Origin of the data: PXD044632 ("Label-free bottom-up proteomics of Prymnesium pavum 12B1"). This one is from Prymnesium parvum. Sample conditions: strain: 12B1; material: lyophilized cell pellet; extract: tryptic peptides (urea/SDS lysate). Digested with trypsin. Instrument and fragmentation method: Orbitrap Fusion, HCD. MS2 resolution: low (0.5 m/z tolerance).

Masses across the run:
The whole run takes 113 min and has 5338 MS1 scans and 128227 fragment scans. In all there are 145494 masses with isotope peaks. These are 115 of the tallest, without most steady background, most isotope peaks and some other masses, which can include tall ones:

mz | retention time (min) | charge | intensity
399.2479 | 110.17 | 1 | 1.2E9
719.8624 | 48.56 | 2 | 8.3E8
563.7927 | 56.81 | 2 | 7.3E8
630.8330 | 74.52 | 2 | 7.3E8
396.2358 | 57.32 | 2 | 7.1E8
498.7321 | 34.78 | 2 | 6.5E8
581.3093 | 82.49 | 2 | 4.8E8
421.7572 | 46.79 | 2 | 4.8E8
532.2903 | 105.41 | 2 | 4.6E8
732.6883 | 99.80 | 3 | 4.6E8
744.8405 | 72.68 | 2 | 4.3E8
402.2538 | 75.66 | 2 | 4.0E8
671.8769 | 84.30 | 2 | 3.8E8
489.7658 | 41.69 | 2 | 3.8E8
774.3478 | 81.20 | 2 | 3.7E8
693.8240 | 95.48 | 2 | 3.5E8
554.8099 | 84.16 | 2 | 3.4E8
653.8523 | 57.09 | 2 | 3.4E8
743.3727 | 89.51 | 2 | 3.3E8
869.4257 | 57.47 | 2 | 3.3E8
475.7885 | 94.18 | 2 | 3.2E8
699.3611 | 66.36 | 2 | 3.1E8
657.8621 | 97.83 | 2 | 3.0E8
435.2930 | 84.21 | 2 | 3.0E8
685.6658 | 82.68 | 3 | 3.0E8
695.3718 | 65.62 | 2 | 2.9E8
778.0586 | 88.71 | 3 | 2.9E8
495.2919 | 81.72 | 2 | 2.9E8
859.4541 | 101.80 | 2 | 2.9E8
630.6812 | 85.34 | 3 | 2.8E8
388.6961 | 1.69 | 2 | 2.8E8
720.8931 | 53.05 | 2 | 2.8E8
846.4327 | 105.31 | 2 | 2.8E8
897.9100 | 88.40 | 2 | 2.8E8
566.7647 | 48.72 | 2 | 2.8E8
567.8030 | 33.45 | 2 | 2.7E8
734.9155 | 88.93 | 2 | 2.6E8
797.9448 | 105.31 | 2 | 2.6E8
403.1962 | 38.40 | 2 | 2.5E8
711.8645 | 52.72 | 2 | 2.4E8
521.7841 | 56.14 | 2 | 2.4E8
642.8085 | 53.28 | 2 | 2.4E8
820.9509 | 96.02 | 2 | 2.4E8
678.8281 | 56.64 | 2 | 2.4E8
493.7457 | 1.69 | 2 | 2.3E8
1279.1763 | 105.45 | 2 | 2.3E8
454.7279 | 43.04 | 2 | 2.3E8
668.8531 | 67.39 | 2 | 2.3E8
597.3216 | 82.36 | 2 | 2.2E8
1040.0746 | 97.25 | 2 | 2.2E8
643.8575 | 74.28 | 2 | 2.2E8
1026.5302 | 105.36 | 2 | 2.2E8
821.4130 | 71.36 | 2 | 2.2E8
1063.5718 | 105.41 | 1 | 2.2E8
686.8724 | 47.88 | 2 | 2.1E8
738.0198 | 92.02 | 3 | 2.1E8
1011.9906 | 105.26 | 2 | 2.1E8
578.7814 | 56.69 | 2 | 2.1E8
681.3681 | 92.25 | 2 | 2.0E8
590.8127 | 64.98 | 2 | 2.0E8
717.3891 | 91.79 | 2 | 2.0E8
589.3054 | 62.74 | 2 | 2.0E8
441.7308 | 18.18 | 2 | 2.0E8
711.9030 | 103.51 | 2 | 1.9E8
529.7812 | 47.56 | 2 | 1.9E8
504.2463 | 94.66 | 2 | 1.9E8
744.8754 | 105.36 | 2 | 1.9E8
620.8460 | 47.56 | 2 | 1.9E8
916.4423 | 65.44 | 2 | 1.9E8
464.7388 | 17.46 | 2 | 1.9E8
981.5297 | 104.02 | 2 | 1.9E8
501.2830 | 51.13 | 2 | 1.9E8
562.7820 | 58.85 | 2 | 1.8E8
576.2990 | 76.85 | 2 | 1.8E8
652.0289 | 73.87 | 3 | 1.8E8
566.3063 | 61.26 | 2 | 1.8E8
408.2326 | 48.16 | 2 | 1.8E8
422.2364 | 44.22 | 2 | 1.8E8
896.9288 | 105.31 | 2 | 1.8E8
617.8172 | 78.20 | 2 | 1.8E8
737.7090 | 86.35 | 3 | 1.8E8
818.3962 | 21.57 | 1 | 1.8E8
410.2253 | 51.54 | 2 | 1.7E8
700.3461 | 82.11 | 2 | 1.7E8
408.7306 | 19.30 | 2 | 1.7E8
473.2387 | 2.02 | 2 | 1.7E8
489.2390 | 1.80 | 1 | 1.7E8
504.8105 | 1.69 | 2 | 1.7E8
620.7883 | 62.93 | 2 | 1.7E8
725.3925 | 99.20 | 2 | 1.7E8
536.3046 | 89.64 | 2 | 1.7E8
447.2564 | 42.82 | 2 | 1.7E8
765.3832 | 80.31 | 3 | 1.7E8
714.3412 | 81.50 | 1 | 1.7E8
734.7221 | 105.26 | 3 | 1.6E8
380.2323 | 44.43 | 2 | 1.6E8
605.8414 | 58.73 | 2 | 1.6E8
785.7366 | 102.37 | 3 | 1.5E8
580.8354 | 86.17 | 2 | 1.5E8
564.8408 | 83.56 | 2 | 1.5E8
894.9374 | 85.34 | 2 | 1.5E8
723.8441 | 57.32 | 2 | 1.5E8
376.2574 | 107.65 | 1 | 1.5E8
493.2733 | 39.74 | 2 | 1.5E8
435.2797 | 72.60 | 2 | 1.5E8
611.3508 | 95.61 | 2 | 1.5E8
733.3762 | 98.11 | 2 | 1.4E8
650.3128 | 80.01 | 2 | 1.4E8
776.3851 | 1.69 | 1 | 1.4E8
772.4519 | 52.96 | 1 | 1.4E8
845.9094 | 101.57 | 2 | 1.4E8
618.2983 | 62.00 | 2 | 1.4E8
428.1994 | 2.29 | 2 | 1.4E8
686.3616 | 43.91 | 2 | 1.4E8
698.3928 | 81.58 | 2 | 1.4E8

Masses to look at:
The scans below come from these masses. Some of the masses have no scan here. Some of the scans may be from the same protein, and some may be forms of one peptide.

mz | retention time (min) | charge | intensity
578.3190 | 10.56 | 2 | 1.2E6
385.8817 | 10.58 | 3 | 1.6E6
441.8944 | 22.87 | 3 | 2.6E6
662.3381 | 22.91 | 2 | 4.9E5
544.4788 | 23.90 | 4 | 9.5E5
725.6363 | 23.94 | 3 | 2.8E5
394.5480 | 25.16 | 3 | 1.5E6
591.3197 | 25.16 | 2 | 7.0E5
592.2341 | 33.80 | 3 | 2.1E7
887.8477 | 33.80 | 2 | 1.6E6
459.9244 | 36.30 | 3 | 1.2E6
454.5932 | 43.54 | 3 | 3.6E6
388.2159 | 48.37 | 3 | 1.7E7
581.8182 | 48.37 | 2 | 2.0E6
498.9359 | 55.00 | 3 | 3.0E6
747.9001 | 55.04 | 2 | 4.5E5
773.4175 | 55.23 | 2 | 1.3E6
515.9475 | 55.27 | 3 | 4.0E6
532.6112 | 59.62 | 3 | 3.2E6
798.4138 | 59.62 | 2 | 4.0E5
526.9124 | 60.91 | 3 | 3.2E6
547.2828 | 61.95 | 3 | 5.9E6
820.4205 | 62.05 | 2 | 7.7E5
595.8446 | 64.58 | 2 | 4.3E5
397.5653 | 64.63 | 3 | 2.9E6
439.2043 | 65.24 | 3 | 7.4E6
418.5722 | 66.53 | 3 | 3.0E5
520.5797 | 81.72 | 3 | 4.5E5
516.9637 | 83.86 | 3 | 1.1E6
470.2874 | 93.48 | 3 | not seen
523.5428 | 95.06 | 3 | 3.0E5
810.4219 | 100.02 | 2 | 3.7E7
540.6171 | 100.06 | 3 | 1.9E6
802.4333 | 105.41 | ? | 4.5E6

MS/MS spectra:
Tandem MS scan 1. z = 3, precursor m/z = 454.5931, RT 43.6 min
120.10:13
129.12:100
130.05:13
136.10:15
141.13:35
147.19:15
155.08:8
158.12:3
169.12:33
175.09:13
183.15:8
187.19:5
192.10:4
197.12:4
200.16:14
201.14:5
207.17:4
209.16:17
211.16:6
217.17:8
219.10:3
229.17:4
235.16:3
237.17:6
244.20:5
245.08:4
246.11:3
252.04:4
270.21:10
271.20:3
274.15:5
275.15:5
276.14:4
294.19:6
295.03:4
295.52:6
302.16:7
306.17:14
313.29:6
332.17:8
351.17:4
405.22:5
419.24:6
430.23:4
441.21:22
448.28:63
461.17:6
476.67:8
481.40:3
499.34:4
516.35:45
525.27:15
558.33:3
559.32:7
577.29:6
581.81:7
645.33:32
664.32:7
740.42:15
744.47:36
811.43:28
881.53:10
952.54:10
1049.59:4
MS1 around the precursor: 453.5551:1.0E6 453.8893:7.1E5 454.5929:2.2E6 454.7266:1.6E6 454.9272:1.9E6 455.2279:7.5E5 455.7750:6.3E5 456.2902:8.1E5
Peak annotations:
175.09 y1
419.24 y3
516.35 y4
645.33 y5
744.47 y6
881.53 y7
441.21 y7²⁺
952.54 y8
476.67 y8²⁺
1049.59 y9
525.27 y9²⁺
581.81 y10²⁺
200.16 b2
313.29 b3
481.40 b5
158.12 y1-NH3
270.21 y2-H2O
499.34 y4-NH3
183.15 b2-NH3
Assignment: AKLPAHVEPMIR (prob. 99%)

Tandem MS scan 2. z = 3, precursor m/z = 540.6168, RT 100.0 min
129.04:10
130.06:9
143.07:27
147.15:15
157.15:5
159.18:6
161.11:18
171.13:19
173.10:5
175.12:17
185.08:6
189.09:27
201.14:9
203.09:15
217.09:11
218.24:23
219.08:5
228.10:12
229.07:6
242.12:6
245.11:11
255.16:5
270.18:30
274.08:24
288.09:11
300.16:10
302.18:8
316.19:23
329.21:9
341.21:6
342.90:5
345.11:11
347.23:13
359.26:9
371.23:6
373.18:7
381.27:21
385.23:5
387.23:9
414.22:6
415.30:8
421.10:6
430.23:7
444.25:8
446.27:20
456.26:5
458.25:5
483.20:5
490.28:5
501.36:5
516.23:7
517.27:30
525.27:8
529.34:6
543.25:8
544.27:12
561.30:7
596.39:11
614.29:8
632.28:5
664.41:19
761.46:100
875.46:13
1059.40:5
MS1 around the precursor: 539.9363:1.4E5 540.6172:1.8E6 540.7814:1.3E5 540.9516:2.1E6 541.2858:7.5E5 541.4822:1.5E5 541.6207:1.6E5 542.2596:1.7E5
Peak annotations:
147.15 y1
218.24 y2
347.23 y3
446.27 y4
517.27 y5
664.41 y6
761.46 y7
381.27 y7²⁺
875.46 y8
189.09 b2
288.09 b3
359.26 b4
490.28 b5
561.30 b6
632.28 b7
373.18 b8²⁺
430.23 b9²⁺
129.04 y1-H2O
201.14 y2-NH3
329.21 y3-H2O
171.13 b2-H2O
270.18 b3-H2O
341.21 b4-H2O
614.29 b7-H2O
161.11 a2
543.25 b6-H2O or b11-H2O²⁺
Assignment: STVAMAALNPFAVEAK (prob. 99%)

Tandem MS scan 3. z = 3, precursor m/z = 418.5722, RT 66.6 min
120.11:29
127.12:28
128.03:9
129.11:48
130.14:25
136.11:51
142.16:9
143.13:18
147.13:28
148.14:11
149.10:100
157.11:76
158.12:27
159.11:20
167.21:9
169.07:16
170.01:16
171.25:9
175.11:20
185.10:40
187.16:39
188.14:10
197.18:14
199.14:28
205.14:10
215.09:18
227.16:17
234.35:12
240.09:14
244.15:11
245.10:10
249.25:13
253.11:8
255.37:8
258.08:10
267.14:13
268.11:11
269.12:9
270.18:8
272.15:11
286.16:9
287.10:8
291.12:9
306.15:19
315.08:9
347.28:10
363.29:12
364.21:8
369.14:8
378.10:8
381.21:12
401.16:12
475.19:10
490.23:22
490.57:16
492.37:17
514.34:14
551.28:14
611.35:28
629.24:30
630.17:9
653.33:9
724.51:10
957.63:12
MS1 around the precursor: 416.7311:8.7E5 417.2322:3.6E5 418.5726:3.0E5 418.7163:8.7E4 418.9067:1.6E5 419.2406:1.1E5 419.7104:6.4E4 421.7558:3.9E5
Peak annotations:
147.13 y1
363.29 y3
492.37 y4
629.24 y5
315.08 y5²⁺
185.10 b2
129.11 y1-H2O
475.19 y4-NH3
157.11 a2
381.21 b4-H2O or y10³⁺
630.17 y5 13C
Assignment: LALTLLHEESK (prob. 98%)

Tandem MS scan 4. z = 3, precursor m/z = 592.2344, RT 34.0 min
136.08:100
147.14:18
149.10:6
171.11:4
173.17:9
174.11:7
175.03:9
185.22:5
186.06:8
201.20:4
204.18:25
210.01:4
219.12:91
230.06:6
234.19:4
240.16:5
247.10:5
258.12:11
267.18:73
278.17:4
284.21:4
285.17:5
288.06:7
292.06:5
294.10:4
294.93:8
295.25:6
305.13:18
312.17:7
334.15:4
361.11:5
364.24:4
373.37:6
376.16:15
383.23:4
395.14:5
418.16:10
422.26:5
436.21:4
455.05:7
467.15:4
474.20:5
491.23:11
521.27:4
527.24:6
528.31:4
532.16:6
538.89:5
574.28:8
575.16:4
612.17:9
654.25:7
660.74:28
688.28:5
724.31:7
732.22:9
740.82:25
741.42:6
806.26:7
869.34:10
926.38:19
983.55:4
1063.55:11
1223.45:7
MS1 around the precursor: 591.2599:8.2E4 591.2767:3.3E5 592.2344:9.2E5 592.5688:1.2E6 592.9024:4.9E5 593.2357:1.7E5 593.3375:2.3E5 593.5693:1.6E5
Peak annotations:
147.14 y1
204.18 y2
305.13 y3
376.16 y4
491.23 y5
654.25 y6
869.34 y8
926.38 y9
1063.55 y10
1223.45 y11
612.17 y11²⁺
660.74 y12²⁺
740.82 y13²⁺
294.93 b2
455.05 b3
186.06 y2-H2O
474.20 y5-NH3
267.18 a2
732.22 y13-NH3²⁺ or y13-H2O²⁺
136.08 immonium Y
Assignment: YMC(cam)PC(cam)HGSQYDATGK (prob. 99%)

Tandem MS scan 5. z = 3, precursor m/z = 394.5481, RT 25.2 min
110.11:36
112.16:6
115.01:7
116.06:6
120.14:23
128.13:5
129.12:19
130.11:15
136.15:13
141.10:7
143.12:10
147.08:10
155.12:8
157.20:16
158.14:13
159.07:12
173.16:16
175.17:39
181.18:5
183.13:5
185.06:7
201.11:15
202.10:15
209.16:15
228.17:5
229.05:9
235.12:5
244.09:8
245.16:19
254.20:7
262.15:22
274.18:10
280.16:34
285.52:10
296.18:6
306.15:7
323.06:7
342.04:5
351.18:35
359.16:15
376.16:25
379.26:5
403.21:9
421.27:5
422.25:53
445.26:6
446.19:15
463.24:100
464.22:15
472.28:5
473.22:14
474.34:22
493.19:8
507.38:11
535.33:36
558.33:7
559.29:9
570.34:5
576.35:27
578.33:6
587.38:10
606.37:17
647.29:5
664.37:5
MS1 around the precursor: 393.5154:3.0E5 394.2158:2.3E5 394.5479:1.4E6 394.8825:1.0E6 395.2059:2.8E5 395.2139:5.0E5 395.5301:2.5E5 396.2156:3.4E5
Peak annotations:
175.17 y1
262.15 y2
376.16 y3
463.24 y4
576.35 y5
647.29 y6
143.12 b2
280.16 b3
351.18 b4
422.25 b5
535.33 b6
606.37 b7
245.16 y2-NH3
359.16 y3-NH3
445.26 y4-H2O
446.19 y4-NH3
558.33 y5-H2O
559.29 y5-NH3
115.01 a2
110.11 immonium H
464.22 y4 13C
Assignment: AAHAALALSNSR (prob. 99%)

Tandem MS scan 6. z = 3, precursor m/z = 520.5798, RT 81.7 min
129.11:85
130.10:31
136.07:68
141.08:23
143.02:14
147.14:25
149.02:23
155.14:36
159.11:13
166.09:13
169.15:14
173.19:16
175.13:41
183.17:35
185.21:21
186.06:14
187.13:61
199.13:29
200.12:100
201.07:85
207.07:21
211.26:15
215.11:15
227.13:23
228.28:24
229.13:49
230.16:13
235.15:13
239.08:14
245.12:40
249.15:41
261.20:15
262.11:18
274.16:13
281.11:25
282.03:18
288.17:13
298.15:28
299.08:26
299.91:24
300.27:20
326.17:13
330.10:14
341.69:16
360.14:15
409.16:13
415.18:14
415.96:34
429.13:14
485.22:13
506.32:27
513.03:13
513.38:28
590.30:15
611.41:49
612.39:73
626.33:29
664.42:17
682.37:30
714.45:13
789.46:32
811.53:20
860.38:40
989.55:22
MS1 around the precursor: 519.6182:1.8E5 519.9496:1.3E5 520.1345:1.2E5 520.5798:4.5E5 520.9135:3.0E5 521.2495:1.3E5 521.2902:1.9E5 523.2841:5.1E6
Peak annotations:
147.14 y1
262.11 y2
513.38 y4
626.33 y5
789.46 y6
860.38 y7
989.55 y8
228.28 b2
129.11 y1-H2O
245.12 y2-NH3
682.37 b6-H2O
341.69 b6-H2O²⁺
200.12 a2
136.07 immonium Y
Assignment: NIEDVEAYLNHDK (prob. 99%)

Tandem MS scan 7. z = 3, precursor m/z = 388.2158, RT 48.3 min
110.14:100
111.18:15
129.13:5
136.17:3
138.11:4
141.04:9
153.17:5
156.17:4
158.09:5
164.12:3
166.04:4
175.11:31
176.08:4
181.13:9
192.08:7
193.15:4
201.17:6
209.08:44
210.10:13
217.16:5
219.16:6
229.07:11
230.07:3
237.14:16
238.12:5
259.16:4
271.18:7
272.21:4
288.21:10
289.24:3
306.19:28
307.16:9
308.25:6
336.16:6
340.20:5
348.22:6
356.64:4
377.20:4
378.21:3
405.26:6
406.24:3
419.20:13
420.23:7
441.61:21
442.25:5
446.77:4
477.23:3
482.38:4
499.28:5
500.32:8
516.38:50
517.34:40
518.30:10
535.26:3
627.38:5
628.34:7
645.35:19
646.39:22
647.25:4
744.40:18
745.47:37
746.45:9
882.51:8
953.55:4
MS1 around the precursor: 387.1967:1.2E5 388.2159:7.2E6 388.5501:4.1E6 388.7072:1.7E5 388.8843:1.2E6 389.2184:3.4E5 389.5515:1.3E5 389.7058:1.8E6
Against scan 1, the neutral mass is about 199.13 Da lighter. Shared peaks include that scan's y1, y4, y5 and y7²⁺.
Peak annotations:
175.11 y1
288.21 y2
516.38 y4
645.35 y5
441.61 y7²⁺
158.09 y1-NH3
271.18 y2-NH3
499.28 y4-NH3
628.34 y5-NH3
500.32 b5-H2O
419.20 y3 or b4
744.40 y6 or b7
110.14 immonium H
Assignment: LPAHVEPMIR (prob. 99%)

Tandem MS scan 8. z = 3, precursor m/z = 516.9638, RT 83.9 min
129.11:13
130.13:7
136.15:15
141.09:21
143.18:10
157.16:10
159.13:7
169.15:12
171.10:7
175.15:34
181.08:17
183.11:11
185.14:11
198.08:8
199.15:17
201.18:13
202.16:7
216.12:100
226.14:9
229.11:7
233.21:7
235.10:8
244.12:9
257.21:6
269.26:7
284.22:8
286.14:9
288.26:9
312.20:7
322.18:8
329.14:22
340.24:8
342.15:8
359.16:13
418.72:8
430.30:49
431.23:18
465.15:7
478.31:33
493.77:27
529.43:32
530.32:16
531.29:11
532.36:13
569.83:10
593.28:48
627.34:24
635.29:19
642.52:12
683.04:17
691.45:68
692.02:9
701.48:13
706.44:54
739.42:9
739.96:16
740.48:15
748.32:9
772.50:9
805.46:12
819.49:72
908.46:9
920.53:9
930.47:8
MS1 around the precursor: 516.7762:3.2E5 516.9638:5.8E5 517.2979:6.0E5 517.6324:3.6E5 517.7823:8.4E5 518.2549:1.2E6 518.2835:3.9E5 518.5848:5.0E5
Peak annotations:
175.15 y1
288.26 y2
359.16 y3
430.30 y4
216.12 y4²⁺
529.43 y5
642.52 y6
569.83 y10²⁺
627.34 y11²⁺
739.42 y13²⁺
169.15 b2
157.16 y1-H2O
342.15 y3-NH3
141.09 a2
269.26 a3
431.23 y4 13C
Assignment: APQDRPLELVAAIR (prob. 99%)

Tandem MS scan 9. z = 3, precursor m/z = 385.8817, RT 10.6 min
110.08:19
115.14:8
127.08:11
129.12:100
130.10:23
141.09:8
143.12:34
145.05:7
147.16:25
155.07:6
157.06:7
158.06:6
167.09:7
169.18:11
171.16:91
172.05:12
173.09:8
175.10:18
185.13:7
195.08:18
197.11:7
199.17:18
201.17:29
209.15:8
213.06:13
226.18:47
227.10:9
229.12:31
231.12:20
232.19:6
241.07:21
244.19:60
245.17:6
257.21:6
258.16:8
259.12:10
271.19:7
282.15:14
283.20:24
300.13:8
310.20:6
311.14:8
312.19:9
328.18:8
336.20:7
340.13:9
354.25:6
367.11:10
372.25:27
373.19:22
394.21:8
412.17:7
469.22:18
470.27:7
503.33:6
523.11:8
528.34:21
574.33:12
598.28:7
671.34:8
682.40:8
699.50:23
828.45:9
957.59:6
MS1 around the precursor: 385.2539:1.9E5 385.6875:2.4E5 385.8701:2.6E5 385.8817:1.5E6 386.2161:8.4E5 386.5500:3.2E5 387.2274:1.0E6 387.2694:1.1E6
Peak annotations:
147.16 y1
244.19 y2
372.25 y3
528.34 y5
699.50 y7
828.45 y8
957.59 y9
199.17 b2
328.18 b3
229.12 b4²⁺
129.12 y1-H2O
226.18 y2-H2O
354.25 y3-H2O
682.40 y7-NH3
310.20 b3-H2O
171.16 a2
300.13 a3
Assignment: VVEEGNGVKPK (prob. 99%)

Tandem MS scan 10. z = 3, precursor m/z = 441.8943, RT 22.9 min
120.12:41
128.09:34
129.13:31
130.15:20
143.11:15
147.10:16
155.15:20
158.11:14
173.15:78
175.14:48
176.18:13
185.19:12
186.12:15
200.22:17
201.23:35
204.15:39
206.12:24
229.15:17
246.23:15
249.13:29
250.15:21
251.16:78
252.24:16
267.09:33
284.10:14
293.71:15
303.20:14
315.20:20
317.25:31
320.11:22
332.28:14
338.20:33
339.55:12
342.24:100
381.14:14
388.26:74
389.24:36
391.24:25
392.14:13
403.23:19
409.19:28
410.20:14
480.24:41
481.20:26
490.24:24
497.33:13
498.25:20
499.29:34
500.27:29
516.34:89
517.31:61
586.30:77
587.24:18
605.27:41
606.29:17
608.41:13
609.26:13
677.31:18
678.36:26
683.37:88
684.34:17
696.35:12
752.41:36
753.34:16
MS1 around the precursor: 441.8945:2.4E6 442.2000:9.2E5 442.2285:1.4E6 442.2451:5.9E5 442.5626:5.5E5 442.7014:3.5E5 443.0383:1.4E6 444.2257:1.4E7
Peak annotations:
175.14 y1
246.23 y2
317.25 y3
388.26 y4
516.34 y5
315.20 y6²⁺
267.09 b2
338.20 b3
409.19 b4
480.24 b5
158.11 y1-NH3
229.15 y2-NH3
249.13 b2-H2O
391.24 b4-H2O
677.31 b7-H2O
Assignment: EHAAAQSLQAAAR (prob. 99%)

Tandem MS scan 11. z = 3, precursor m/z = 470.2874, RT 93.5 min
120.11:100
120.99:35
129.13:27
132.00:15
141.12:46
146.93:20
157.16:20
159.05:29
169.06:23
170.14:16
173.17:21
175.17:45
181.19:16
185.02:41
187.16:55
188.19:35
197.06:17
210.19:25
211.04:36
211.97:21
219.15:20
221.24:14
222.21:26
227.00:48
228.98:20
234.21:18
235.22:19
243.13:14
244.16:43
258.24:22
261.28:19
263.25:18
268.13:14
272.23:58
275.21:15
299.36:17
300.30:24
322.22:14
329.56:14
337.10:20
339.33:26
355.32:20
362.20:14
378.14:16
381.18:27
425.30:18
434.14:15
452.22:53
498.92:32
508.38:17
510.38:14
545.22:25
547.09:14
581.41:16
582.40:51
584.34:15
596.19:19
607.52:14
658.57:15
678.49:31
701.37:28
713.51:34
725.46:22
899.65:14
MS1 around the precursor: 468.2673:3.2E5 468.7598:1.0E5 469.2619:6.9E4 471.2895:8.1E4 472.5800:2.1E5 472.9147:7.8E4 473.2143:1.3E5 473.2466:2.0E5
Peak annotations: -
Assignment: none found

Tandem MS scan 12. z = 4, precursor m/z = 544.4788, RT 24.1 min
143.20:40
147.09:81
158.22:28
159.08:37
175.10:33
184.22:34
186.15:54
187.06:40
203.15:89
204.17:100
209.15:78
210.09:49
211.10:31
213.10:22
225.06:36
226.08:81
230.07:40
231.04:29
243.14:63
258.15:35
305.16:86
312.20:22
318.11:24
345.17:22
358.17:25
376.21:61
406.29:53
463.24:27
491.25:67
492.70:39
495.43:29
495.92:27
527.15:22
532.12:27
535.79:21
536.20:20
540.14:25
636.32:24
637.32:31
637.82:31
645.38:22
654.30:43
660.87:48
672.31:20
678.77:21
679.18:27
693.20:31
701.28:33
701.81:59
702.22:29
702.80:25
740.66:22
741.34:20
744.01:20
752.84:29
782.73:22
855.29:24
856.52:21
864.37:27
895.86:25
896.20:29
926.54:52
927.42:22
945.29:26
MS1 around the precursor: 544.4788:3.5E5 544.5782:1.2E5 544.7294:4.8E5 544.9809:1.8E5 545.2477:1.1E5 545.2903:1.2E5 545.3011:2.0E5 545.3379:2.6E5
Compared with scan 4, the neutral mass is about 400.20 Da heavier. Recurring here: that scan's y2, y3, y4, y5, y6, y9, y12²⁺ and y13²⁺. Shifted by that mass: scan 4's b3 to 855.29 (b7 here).
Peak annotations:
147.09 y1
204.17 y2
305.16 y3
376.21 y4
491.25 y5
654.30 y6
926.54 y9
532.12 y10²⁺
660.87 y12²⁺
740.66 y13²⁺
896.20 y15²⁺
143.20 b2
855.29 b7
186.15 y2-H2O
358.17 y4-H2O
636.32 y6-H2O
540.14 precursor-H2O⁴⁺
927.42 y9 13C
Assignment: AANKYM(ox)C(cam)PC(cam)HGSQYDATGK (prob. 99%)

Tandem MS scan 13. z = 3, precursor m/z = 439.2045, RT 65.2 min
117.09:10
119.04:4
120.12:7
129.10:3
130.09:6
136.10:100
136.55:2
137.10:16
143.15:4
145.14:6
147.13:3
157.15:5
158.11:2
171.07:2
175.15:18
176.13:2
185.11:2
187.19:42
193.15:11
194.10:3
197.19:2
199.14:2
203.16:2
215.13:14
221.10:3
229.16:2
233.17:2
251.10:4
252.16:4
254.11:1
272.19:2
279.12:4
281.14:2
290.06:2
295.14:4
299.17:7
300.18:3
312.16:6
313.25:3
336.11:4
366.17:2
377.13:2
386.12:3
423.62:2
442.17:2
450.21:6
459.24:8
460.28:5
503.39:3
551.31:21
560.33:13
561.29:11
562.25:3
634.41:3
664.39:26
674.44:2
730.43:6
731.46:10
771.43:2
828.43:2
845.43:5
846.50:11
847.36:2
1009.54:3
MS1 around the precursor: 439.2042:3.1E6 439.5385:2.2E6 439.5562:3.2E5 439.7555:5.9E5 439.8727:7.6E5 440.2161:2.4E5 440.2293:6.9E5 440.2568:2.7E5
Peak annotations:
175.15 y1
312.16 y2
459.24 y3
560.33 y4
730.43 y6
845.43 y7
145.14 b2
295.14 y2-NH3
828.43 y7-NH3
117.09 a2
120.12 immonium F
136.10 immonium Y
Assignment: SGYYDGLTFHR (prob. 99%)

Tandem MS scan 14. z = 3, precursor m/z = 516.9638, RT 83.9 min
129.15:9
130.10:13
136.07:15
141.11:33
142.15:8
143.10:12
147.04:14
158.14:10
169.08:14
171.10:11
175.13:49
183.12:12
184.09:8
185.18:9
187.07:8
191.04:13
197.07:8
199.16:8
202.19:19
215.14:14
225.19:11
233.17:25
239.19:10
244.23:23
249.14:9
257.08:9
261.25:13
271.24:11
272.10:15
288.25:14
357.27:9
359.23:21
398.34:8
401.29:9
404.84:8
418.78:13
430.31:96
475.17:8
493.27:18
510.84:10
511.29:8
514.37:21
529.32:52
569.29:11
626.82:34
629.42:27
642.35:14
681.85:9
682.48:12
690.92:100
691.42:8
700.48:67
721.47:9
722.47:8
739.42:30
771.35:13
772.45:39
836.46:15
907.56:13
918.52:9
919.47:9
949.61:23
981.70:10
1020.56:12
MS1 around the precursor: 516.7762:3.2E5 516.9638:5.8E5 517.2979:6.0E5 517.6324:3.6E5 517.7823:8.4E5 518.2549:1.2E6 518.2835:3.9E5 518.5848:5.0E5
The same precursor as scan 8 and at about the same time. Recurring here: that scan's b2, y1, y2, y3, y4, y5, y6 and y13²⁺.
Peak annotations:
175.13 y1
288.25 y2
359.23 y3
430.31 y4
529.32 y5
642.35 y6
981.70 y9
569.29 y10²⁺
626.82 y11²⁺
690.92 y12²⁺
739.42 y13²⁺
169.08 b2
1020.56 b9
510.84 b9²⁺
141.11 a2
Assignment: APQDRPLELVAAIR (prob. 99%)

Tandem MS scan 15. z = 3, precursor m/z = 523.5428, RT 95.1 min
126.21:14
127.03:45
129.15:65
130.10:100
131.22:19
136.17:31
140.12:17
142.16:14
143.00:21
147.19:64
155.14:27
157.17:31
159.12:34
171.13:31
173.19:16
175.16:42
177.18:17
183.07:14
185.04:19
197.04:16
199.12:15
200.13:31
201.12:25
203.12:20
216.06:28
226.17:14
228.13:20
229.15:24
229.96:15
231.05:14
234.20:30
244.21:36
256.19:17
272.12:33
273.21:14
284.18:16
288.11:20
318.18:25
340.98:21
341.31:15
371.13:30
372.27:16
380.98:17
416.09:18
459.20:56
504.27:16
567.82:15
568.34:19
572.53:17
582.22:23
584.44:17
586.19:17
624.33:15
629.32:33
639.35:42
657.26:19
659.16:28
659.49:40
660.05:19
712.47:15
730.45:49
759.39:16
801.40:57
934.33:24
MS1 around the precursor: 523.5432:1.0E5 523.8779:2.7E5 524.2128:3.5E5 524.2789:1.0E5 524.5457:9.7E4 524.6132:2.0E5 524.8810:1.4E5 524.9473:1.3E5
Peak annotations: -
Assignment: unassigned

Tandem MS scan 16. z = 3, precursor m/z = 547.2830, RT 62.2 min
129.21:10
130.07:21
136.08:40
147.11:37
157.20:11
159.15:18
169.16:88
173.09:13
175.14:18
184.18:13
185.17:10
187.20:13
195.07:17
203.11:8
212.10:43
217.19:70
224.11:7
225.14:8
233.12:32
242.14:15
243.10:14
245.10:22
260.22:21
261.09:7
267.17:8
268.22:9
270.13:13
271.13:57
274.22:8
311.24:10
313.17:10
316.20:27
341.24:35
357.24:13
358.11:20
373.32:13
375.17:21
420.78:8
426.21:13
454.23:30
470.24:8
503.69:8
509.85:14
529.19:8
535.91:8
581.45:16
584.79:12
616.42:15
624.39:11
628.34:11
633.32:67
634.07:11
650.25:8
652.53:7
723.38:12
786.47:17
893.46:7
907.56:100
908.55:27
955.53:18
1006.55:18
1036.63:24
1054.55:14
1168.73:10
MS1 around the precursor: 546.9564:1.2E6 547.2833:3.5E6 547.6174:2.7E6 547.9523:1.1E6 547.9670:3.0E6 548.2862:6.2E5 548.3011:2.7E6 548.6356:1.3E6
Peak annotations:
147.11 y1
260.22 y2
373.32 y3
187.20 y3²⁺
616.42 y6
420.78 y8²⁺
955.53 y9
1054.55 y10
1168.73 y11
633.32 y12²⁺
212.10 b2
375.17 b3
130.07 y1-NH3
242.14 y2-H2O
1036.63 y10-H2O
624.39 y12-H2O²⁺
195.07 b2-NH3
357.24 b3-H2O
358.11 b3-NH3
454.23 b4-H2O
184.18 a2
584.79 b11²⁺ or y11²⁺
136.08 immonium Y
Assignment: NPYPNVDSHSGVLLK (prob. 99%)

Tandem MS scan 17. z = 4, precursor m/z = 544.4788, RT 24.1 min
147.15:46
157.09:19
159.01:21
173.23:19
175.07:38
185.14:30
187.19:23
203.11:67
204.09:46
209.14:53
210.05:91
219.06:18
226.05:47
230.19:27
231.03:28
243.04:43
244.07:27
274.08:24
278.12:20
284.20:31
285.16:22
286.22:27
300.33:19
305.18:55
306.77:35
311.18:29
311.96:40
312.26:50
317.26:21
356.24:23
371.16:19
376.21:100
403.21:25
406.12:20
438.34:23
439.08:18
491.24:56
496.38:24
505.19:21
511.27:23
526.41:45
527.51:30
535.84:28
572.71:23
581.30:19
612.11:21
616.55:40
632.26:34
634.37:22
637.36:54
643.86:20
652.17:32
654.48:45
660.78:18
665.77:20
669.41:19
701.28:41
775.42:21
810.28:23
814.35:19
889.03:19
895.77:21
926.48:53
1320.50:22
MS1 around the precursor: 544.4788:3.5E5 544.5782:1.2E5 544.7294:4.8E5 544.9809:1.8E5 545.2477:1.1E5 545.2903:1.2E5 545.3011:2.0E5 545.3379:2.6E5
Same precursor as scan 12 and at about the same time. Shared peaks include scan 12's y1, y2, y3, y4, y5, y9, y12²⁺ and y15²⁺.
Peak annotations:
147.15 y1
204.09 y2
305.18 y3
376.21 y4
491.24 y5
926.48 y9
612.11 y11²⁺
1320.50 y12
660.78 y12²⁺
814.35 y14²⁺
895.77 y15²⁺
187.19 y2-NH3
Assignment: AANKYM(ox)C(cam)PC(cam)HGSQYDATGK (prob. 99%)

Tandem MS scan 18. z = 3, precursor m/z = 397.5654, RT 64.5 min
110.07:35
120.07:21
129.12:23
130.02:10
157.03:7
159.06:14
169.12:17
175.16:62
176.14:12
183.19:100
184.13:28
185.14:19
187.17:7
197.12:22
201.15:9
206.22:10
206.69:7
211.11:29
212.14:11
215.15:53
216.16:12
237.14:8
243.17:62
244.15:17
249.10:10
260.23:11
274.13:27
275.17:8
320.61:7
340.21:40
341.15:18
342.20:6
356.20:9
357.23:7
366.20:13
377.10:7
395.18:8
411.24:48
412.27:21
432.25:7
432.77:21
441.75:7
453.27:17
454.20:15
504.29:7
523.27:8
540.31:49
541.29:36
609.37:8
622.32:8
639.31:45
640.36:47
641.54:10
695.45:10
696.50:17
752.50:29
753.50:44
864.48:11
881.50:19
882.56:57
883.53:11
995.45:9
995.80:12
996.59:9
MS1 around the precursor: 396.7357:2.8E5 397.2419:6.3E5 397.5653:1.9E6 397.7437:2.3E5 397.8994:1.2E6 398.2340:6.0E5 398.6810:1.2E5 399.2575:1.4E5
Peak annotations:
175.16 y1
274.13 y2
411.24 y3
206.22 y3²⁺
540.31 y4
639.31 y5
320.61 y5²⁺
752.50 y6
881.50 y7
197.12 b2
157.03 y1-H2O
523.27 y4-NH3
622.32 y5-NH3
864.48 y7-NH3
432.25 y7-H2O²⁺
169.12 a2
110.07 immonium H
Assignment: VPLELVEHVR (prob. 99%)

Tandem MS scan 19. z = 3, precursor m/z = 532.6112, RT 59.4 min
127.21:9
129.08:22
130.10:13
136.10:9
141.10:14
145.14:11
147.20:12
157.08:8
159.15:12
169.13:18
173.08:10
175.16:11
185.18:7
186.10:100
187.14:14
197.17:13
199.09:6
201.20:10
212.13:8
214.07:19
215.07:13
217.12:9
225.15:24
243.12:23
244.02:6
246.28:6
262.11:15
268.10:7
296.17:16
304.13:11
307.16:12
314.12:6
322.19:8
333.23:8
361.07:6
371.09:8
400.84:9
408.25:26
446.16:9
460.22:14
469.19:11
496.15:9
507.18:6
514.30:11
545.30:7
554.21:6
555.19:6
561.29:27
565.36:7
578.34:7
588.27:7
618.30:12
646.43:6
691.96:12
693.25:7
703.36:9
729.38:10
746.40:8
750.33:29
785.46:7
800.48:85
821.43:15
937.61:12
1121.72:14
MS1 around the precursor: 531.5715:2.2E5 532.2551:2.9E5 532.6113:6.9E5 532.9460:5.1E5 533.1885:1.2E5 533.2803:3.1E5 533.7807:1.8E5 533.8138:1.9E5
Peak annotations:
175.16 y1
333.23 y3
446.16 y4
545.30 y5
646.43 y6
703.36 y7
800.48 y8
400.84 y8²⁺
937.61 y9
469.19 y9²⁺
1121.72 y11
561.29 y11²⁺
618.30 y12²⁺
691.96 y13²⁺
214.07 b2
361.07 b3
157.08 y1-H2O
197.17 b2-NH3
554.21 b5-H2O
555.19 b5-NH3
186.10 a2
Assignment: NVFNPSHPGTVITGR (prob. 99%)

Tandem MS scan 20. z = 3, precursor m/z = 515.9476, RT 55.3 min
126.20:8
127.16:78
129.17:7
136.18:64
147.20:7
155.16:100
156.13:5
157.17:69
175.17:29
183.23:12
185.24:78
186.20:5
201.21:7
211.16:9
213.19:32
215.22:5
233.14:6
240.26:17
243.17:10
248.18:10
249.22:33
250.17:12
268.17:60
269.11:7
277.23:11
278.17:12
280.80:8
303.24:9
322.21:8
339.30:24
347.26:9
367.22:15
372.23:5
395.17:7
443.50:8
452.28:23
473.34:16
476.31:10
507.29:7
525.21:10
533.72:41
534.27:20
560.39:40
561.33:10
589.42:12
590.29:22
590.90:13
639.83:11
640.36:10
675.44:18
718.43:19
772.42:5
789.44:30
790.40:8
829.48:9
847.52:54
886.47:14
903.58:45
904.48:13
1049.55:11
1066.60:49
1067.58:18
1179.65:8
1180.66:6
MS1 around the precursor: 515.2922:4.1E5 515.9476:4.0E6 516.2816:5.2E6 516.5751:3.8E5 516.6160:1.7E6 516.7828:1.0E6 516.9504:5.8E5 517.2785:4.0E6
Peak annotations:
175.17 y1
303.24 y2
473.34 y4
560.39 y5
280.80 y5²⁺
675.44 y6
789.44 y7
395.17 y7²⁺
903.58 y8
452.28 y8²⁺
1066.60 y9
533.72 y9²⁺
1179.65 y10
590.29 y10²⁺
639.83 y11²⁺
155.16 b2
268.17 b3
367.22 b4
322.21 b6²⁺
157.17 y1-H2O
772.42 y7-NH3
886.47 y8-NH3
443.50 y8-H2O²⁺
1049.55 y9-NH3
127.16 a2
240.26 a3
339.30 a4
136.18 immonium Y
561.33 y5 13C
790.40 y7 13C
904.48 y8 13C
1067.58 y9 13C
1180.66 y10 13C
Assignment: GPLVIYNNDSGIKR (prob. 99%)

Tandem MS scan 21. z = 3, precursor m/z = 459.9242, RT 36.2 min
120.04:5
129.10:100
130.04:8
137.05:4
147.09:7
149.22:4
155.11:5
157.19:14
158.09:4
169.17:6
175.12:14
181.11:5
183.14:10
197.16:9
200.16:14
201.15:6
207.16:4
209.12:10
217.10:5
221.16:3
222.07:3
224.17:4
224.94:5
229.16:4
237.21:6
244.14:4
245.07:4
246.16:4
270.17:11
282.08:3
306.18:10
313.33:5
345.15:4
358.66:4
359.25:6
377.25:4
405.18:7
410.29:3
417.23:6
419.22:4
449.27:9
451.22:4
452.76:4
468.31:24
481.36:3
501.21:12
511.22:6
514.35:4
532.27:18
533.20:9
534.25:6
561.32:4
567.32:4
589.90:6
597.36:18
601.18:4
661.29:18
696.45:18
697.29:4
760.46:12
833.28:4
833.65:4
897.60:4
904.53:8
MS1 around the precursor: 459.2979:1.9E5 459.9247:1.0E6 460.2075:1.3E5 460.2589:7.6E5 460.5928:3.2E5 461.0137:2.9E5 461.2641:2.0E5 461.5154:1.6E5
Relative to scan 1, the neutral mass is about 15.99 Da heavier. Shared peaks include scan 1's b2, b3, b5 and y1. Shifted by that mass, divided by the ion's charge: scan 1's y4 to 532.27, y5 to 661.29, y6 to 760.46, y7 to 897.60, y7²⁺ to 449.27.
Peak annotations:
175.12 y1
532.27 y4
661.29 y5
760.46 y6
897.60 y7
449.27 y7²⁺
589.90 y10²⁺
200.16 b2
313.33 b3
410.29 b4
481.36 b5
359.25 b7²⁺
270.17 y2-H2O
417.23 y3-H2O
183.14 b2-NH3
157.19 b3²⁺ or y1-H2O
Assignment: AKLPAHVEPM(ox)IR (prob. 99%)

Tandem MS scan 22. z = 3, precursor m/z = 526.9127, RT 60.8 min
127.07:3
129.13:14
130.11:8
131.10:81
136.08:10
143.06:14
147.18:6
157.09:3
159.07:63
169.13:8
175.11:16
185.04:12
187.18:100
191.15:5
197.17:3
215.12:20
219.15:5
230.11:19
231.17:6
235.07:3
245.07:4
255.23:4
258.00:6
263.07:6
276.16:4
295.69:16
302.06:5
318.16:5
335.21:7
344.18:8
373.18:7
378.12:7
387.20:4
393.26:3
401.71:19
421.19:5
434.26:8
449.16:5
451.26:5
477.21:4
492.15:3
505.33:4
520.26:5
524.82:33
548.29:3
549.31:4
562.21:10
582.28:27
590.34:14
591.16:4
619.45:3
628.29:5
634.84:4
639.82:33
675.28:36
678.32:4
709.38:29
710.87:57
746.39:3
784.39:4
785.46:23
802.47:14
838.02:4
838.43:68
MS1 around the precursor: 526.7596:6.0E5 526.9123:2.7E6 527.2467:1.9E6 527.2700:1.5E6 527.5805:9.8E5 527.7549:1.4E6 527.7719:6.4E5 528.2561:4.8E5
Peak annotations:
175.11 y1
590.34 y4
295.69 y4²⁺
802.47 y6
401.71 y6²⁺
451.26 y7²⁺
524.82 y8²⁺
582.28 y9²⁺
639.82 y10²⁺
675.28 y11²⁺
710.87 y12²⁺
746.39 y13²⁺
159.07 b2
230.11 b3
678.32 b7
784.39 y6-H2O
785.46 y6-NH3
131.10 a2
591.16 y4 13C
Assignment: SAAADDFVPDMQRR (prob. 99%)

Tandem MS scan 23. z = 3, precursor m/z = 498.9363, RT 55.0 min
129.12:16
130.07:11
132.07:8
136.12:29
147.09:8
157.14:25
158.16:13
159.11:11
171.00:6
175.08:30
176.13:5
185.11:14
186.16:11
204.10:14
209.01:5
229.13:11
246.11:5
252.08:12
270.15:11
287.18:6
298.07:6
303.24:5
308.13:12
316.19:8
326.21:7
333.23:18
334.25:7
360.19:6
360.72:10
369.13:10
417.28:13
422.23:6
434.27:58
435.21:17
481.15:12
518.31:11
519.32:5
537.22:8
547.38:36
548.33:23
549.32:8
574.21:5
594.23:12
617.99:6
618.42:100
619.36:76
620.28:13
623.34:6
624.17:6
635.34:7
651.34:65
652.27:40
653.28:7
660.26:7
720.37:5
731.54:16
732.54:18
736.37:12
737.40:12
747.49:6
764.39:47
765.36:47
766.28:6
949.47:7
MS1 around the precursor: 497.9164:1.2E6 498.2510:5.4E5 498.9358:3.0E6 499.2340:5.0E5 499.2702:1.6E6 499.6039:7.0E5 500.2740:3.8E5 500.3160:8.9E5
Peak annotations:
175.08 y1
246.11 y2
333.23 y3
434.27 y4
547.38 y5
618.42 y6
731.54 y7
594.23 y11²⁺
308.13 b3
422.23 b4
651.34 b6
326.21 b6²⁺
764.39 b7
157.14 y1-H2O
229.13 y2-NH3
316.19 y3-NH3
417.28 y4-NH3
623.34 a6
537.22 b5 or y10²⁺
435.21 y4 13C
Assignment: AVHNDNIIAITSAR (prob. 99%)

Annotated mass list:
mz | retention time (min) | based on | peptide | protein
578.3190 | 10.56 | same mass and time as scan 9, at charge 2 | VVEEGNGVKPK | peptidylprolyl isomerase (A0AB34IWH7)
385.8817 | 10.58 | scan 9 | VVEEGNGVKPK | peptidylprolyl isomerase (A0AB34IWH7)
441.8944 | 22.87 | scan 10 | EHAAAQSLQAAAR | PH domain-containing protein (A0AB34JLH7)
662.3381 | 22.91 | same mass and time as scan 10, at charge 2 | EHAAAQSLQAAAR | PH domain-containing protein (A0AB34JLH7)
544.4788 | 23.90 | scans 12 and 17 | AANKYM(ox)C(cam)PC(cam)HGSQYDATGK | plastoquinol--plastocyanin reductase (A0AB34K3G1)
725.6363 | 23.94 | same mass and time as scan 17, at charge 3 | AANKYM(ox)C(cam)PC(cam)HGSQYDATGK | plastoquinol--plastocyanin reductase (A0AB34K3G1)
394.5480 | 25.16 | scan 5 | AAHAALALSNSR | ACT domain-containing protein (A0AB34JAN3)
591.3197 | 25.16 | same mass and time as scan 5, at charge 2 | AAHAALALSNSR | ACT domain-containing protein (A0AB34JAN3)
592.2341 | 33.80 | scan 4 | YMC(cam)PC(cam)HGSQYDATGK | plastoquinol--plastocyanin reductase (A0AB34K3G1)
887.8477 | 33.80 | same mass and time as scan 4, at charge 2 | YMC(cam)PC(cam)HGSQYDATGK | plastoquinol--plastocyanin reductase (A0AB34K3G1)
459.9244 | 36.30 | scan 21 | AKLPAHVEPM(ox)IR | Citrate synthase (A0AB34JKF2)
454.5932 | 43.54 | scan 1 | AKLPAHVEPMIR | Citrate synthase (A0AB34JKF2)
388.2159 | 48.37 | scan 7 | LPAHVEPMIR | Citrate synthase (A0AB34JKF2)
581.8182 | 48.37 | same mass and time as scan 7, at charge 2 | LPAHVEPMIR | Citrate synthase (A0AB34JKF2)
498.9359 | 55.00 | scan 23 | AVHNDNIIAITSAR | ACT domain-containing protein (A0AB34JAN3)
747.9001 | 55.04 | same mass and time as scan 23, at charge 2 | AVHNDNIIAITSAR | ACT domain-containing protein (A0AB34JAN3)
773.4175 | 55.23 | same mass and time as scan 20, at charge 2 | GPLVIYNNDSGIKR | Large ribosomal subunit protein uL4 C-terminal domain-containing protein (A0AB34IED7)
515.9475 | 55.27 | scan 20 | GPLVIYNNDSGIKR | Large ribosomal subunit protein uL4 C-terminal domain-containing protein (A0AB34IED7)
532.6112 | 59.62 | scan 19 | NVFNPSHPGTVITGR | ACT domain-containing protein (A0AB34JAN3)
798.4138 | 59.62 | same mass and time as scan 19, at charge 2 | NVFNPSHPGTVITGR | ACT domain-containing protein (A0AB34JAN3)
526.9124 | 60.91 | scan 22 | SAAADDFVPDMQRR | plastoquinol--plastocyanin reductase (A0AB34K3G1)
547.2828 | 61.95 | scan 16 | NPYPNVDSHSGVLLK | Citrate synthase (A0AB34JKF2)
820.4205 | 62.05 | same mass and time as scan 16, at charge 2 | NPYPNVDSHSGVLLK | Citrate synthase (A0AB34JKF2)
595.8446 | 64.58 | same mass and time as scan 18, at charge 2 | VPLELVEHVR | pyridoxal 5'-phosphate synthase (glutamine hydrolyzing) (A0AB34J3V0)
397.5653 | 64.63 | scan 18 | VPLELVEHVR | pyridoxal 5'-phosphate synthase (glutamine hydrolyzing) (A0AB34J3V0)
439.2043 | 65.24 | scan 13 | SGYYDGLTFHR | Peptidyl-prolyl cis-trans isomerase (A0AB34IET4)
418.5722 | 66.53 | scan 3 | LALTLLHEESK | SET domain-containing protein (A0AB34JB25)
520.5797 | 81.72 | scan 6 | NIEDVEAYLNHDK | shikimate kinase (A0AB34K8V7)
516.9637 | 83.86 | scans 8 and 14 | APQDRPLELVAAIR | PH domain-containing protein (A0AB34JLH7)
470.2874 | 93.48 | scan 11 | unassigned | -
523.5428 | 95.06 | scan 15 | unassigned | -
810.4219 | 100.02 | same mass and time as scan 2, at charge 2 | STVAMAALNPFAVEAK | Large ribosomal subunit protein uL4 C-terminal domain-containing protein (A0AB34IED7)
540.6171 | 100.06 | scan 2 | STVAMAALNPFAVEAK | Large ribosomal subunit protein uL4 C-terminal domain-containing protein (A0AB34IED7)
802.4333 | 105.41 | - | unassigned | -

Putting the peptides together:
- Scans 1, 7, 16 and 21: 3 peptides of Citrate synthase (AB1Y20_017497, A0AB34JKF2). These scans cover residues 148-159 and 401-415 of its 474 residues.
- Scans 2 and 20: 2 peptides of Large ribosomal subunit protein uL4 C-terminal domain-containing protein (AB1Y20_014226, A0AB34IED7). These scans cover residues 203-216 and 322-337 of its 378 residues.
- Scans 4, 12, 17 and 22: 3 peptides of plastoquinol--plastocyanin reductase (AB1Y20_010251, A0AB34K3G1). These scans cover residues 39-52 and 156-174 of its 215 residues.
- Scans 5, 19 and 23: 3 peptides of ACT domain-containing protein (AB1Y20_003357, A0AB34JAN3). These scans cover residues 371-385, 571-582 and 916-929 of its 971 residues.
- Scans 8, 10 and 14: 2 peptides of PH domain-containing protein (AB1Y20_021745, A0AB34JLH7). These scans cover residues 336-348 and 609-622 of its 789 residues.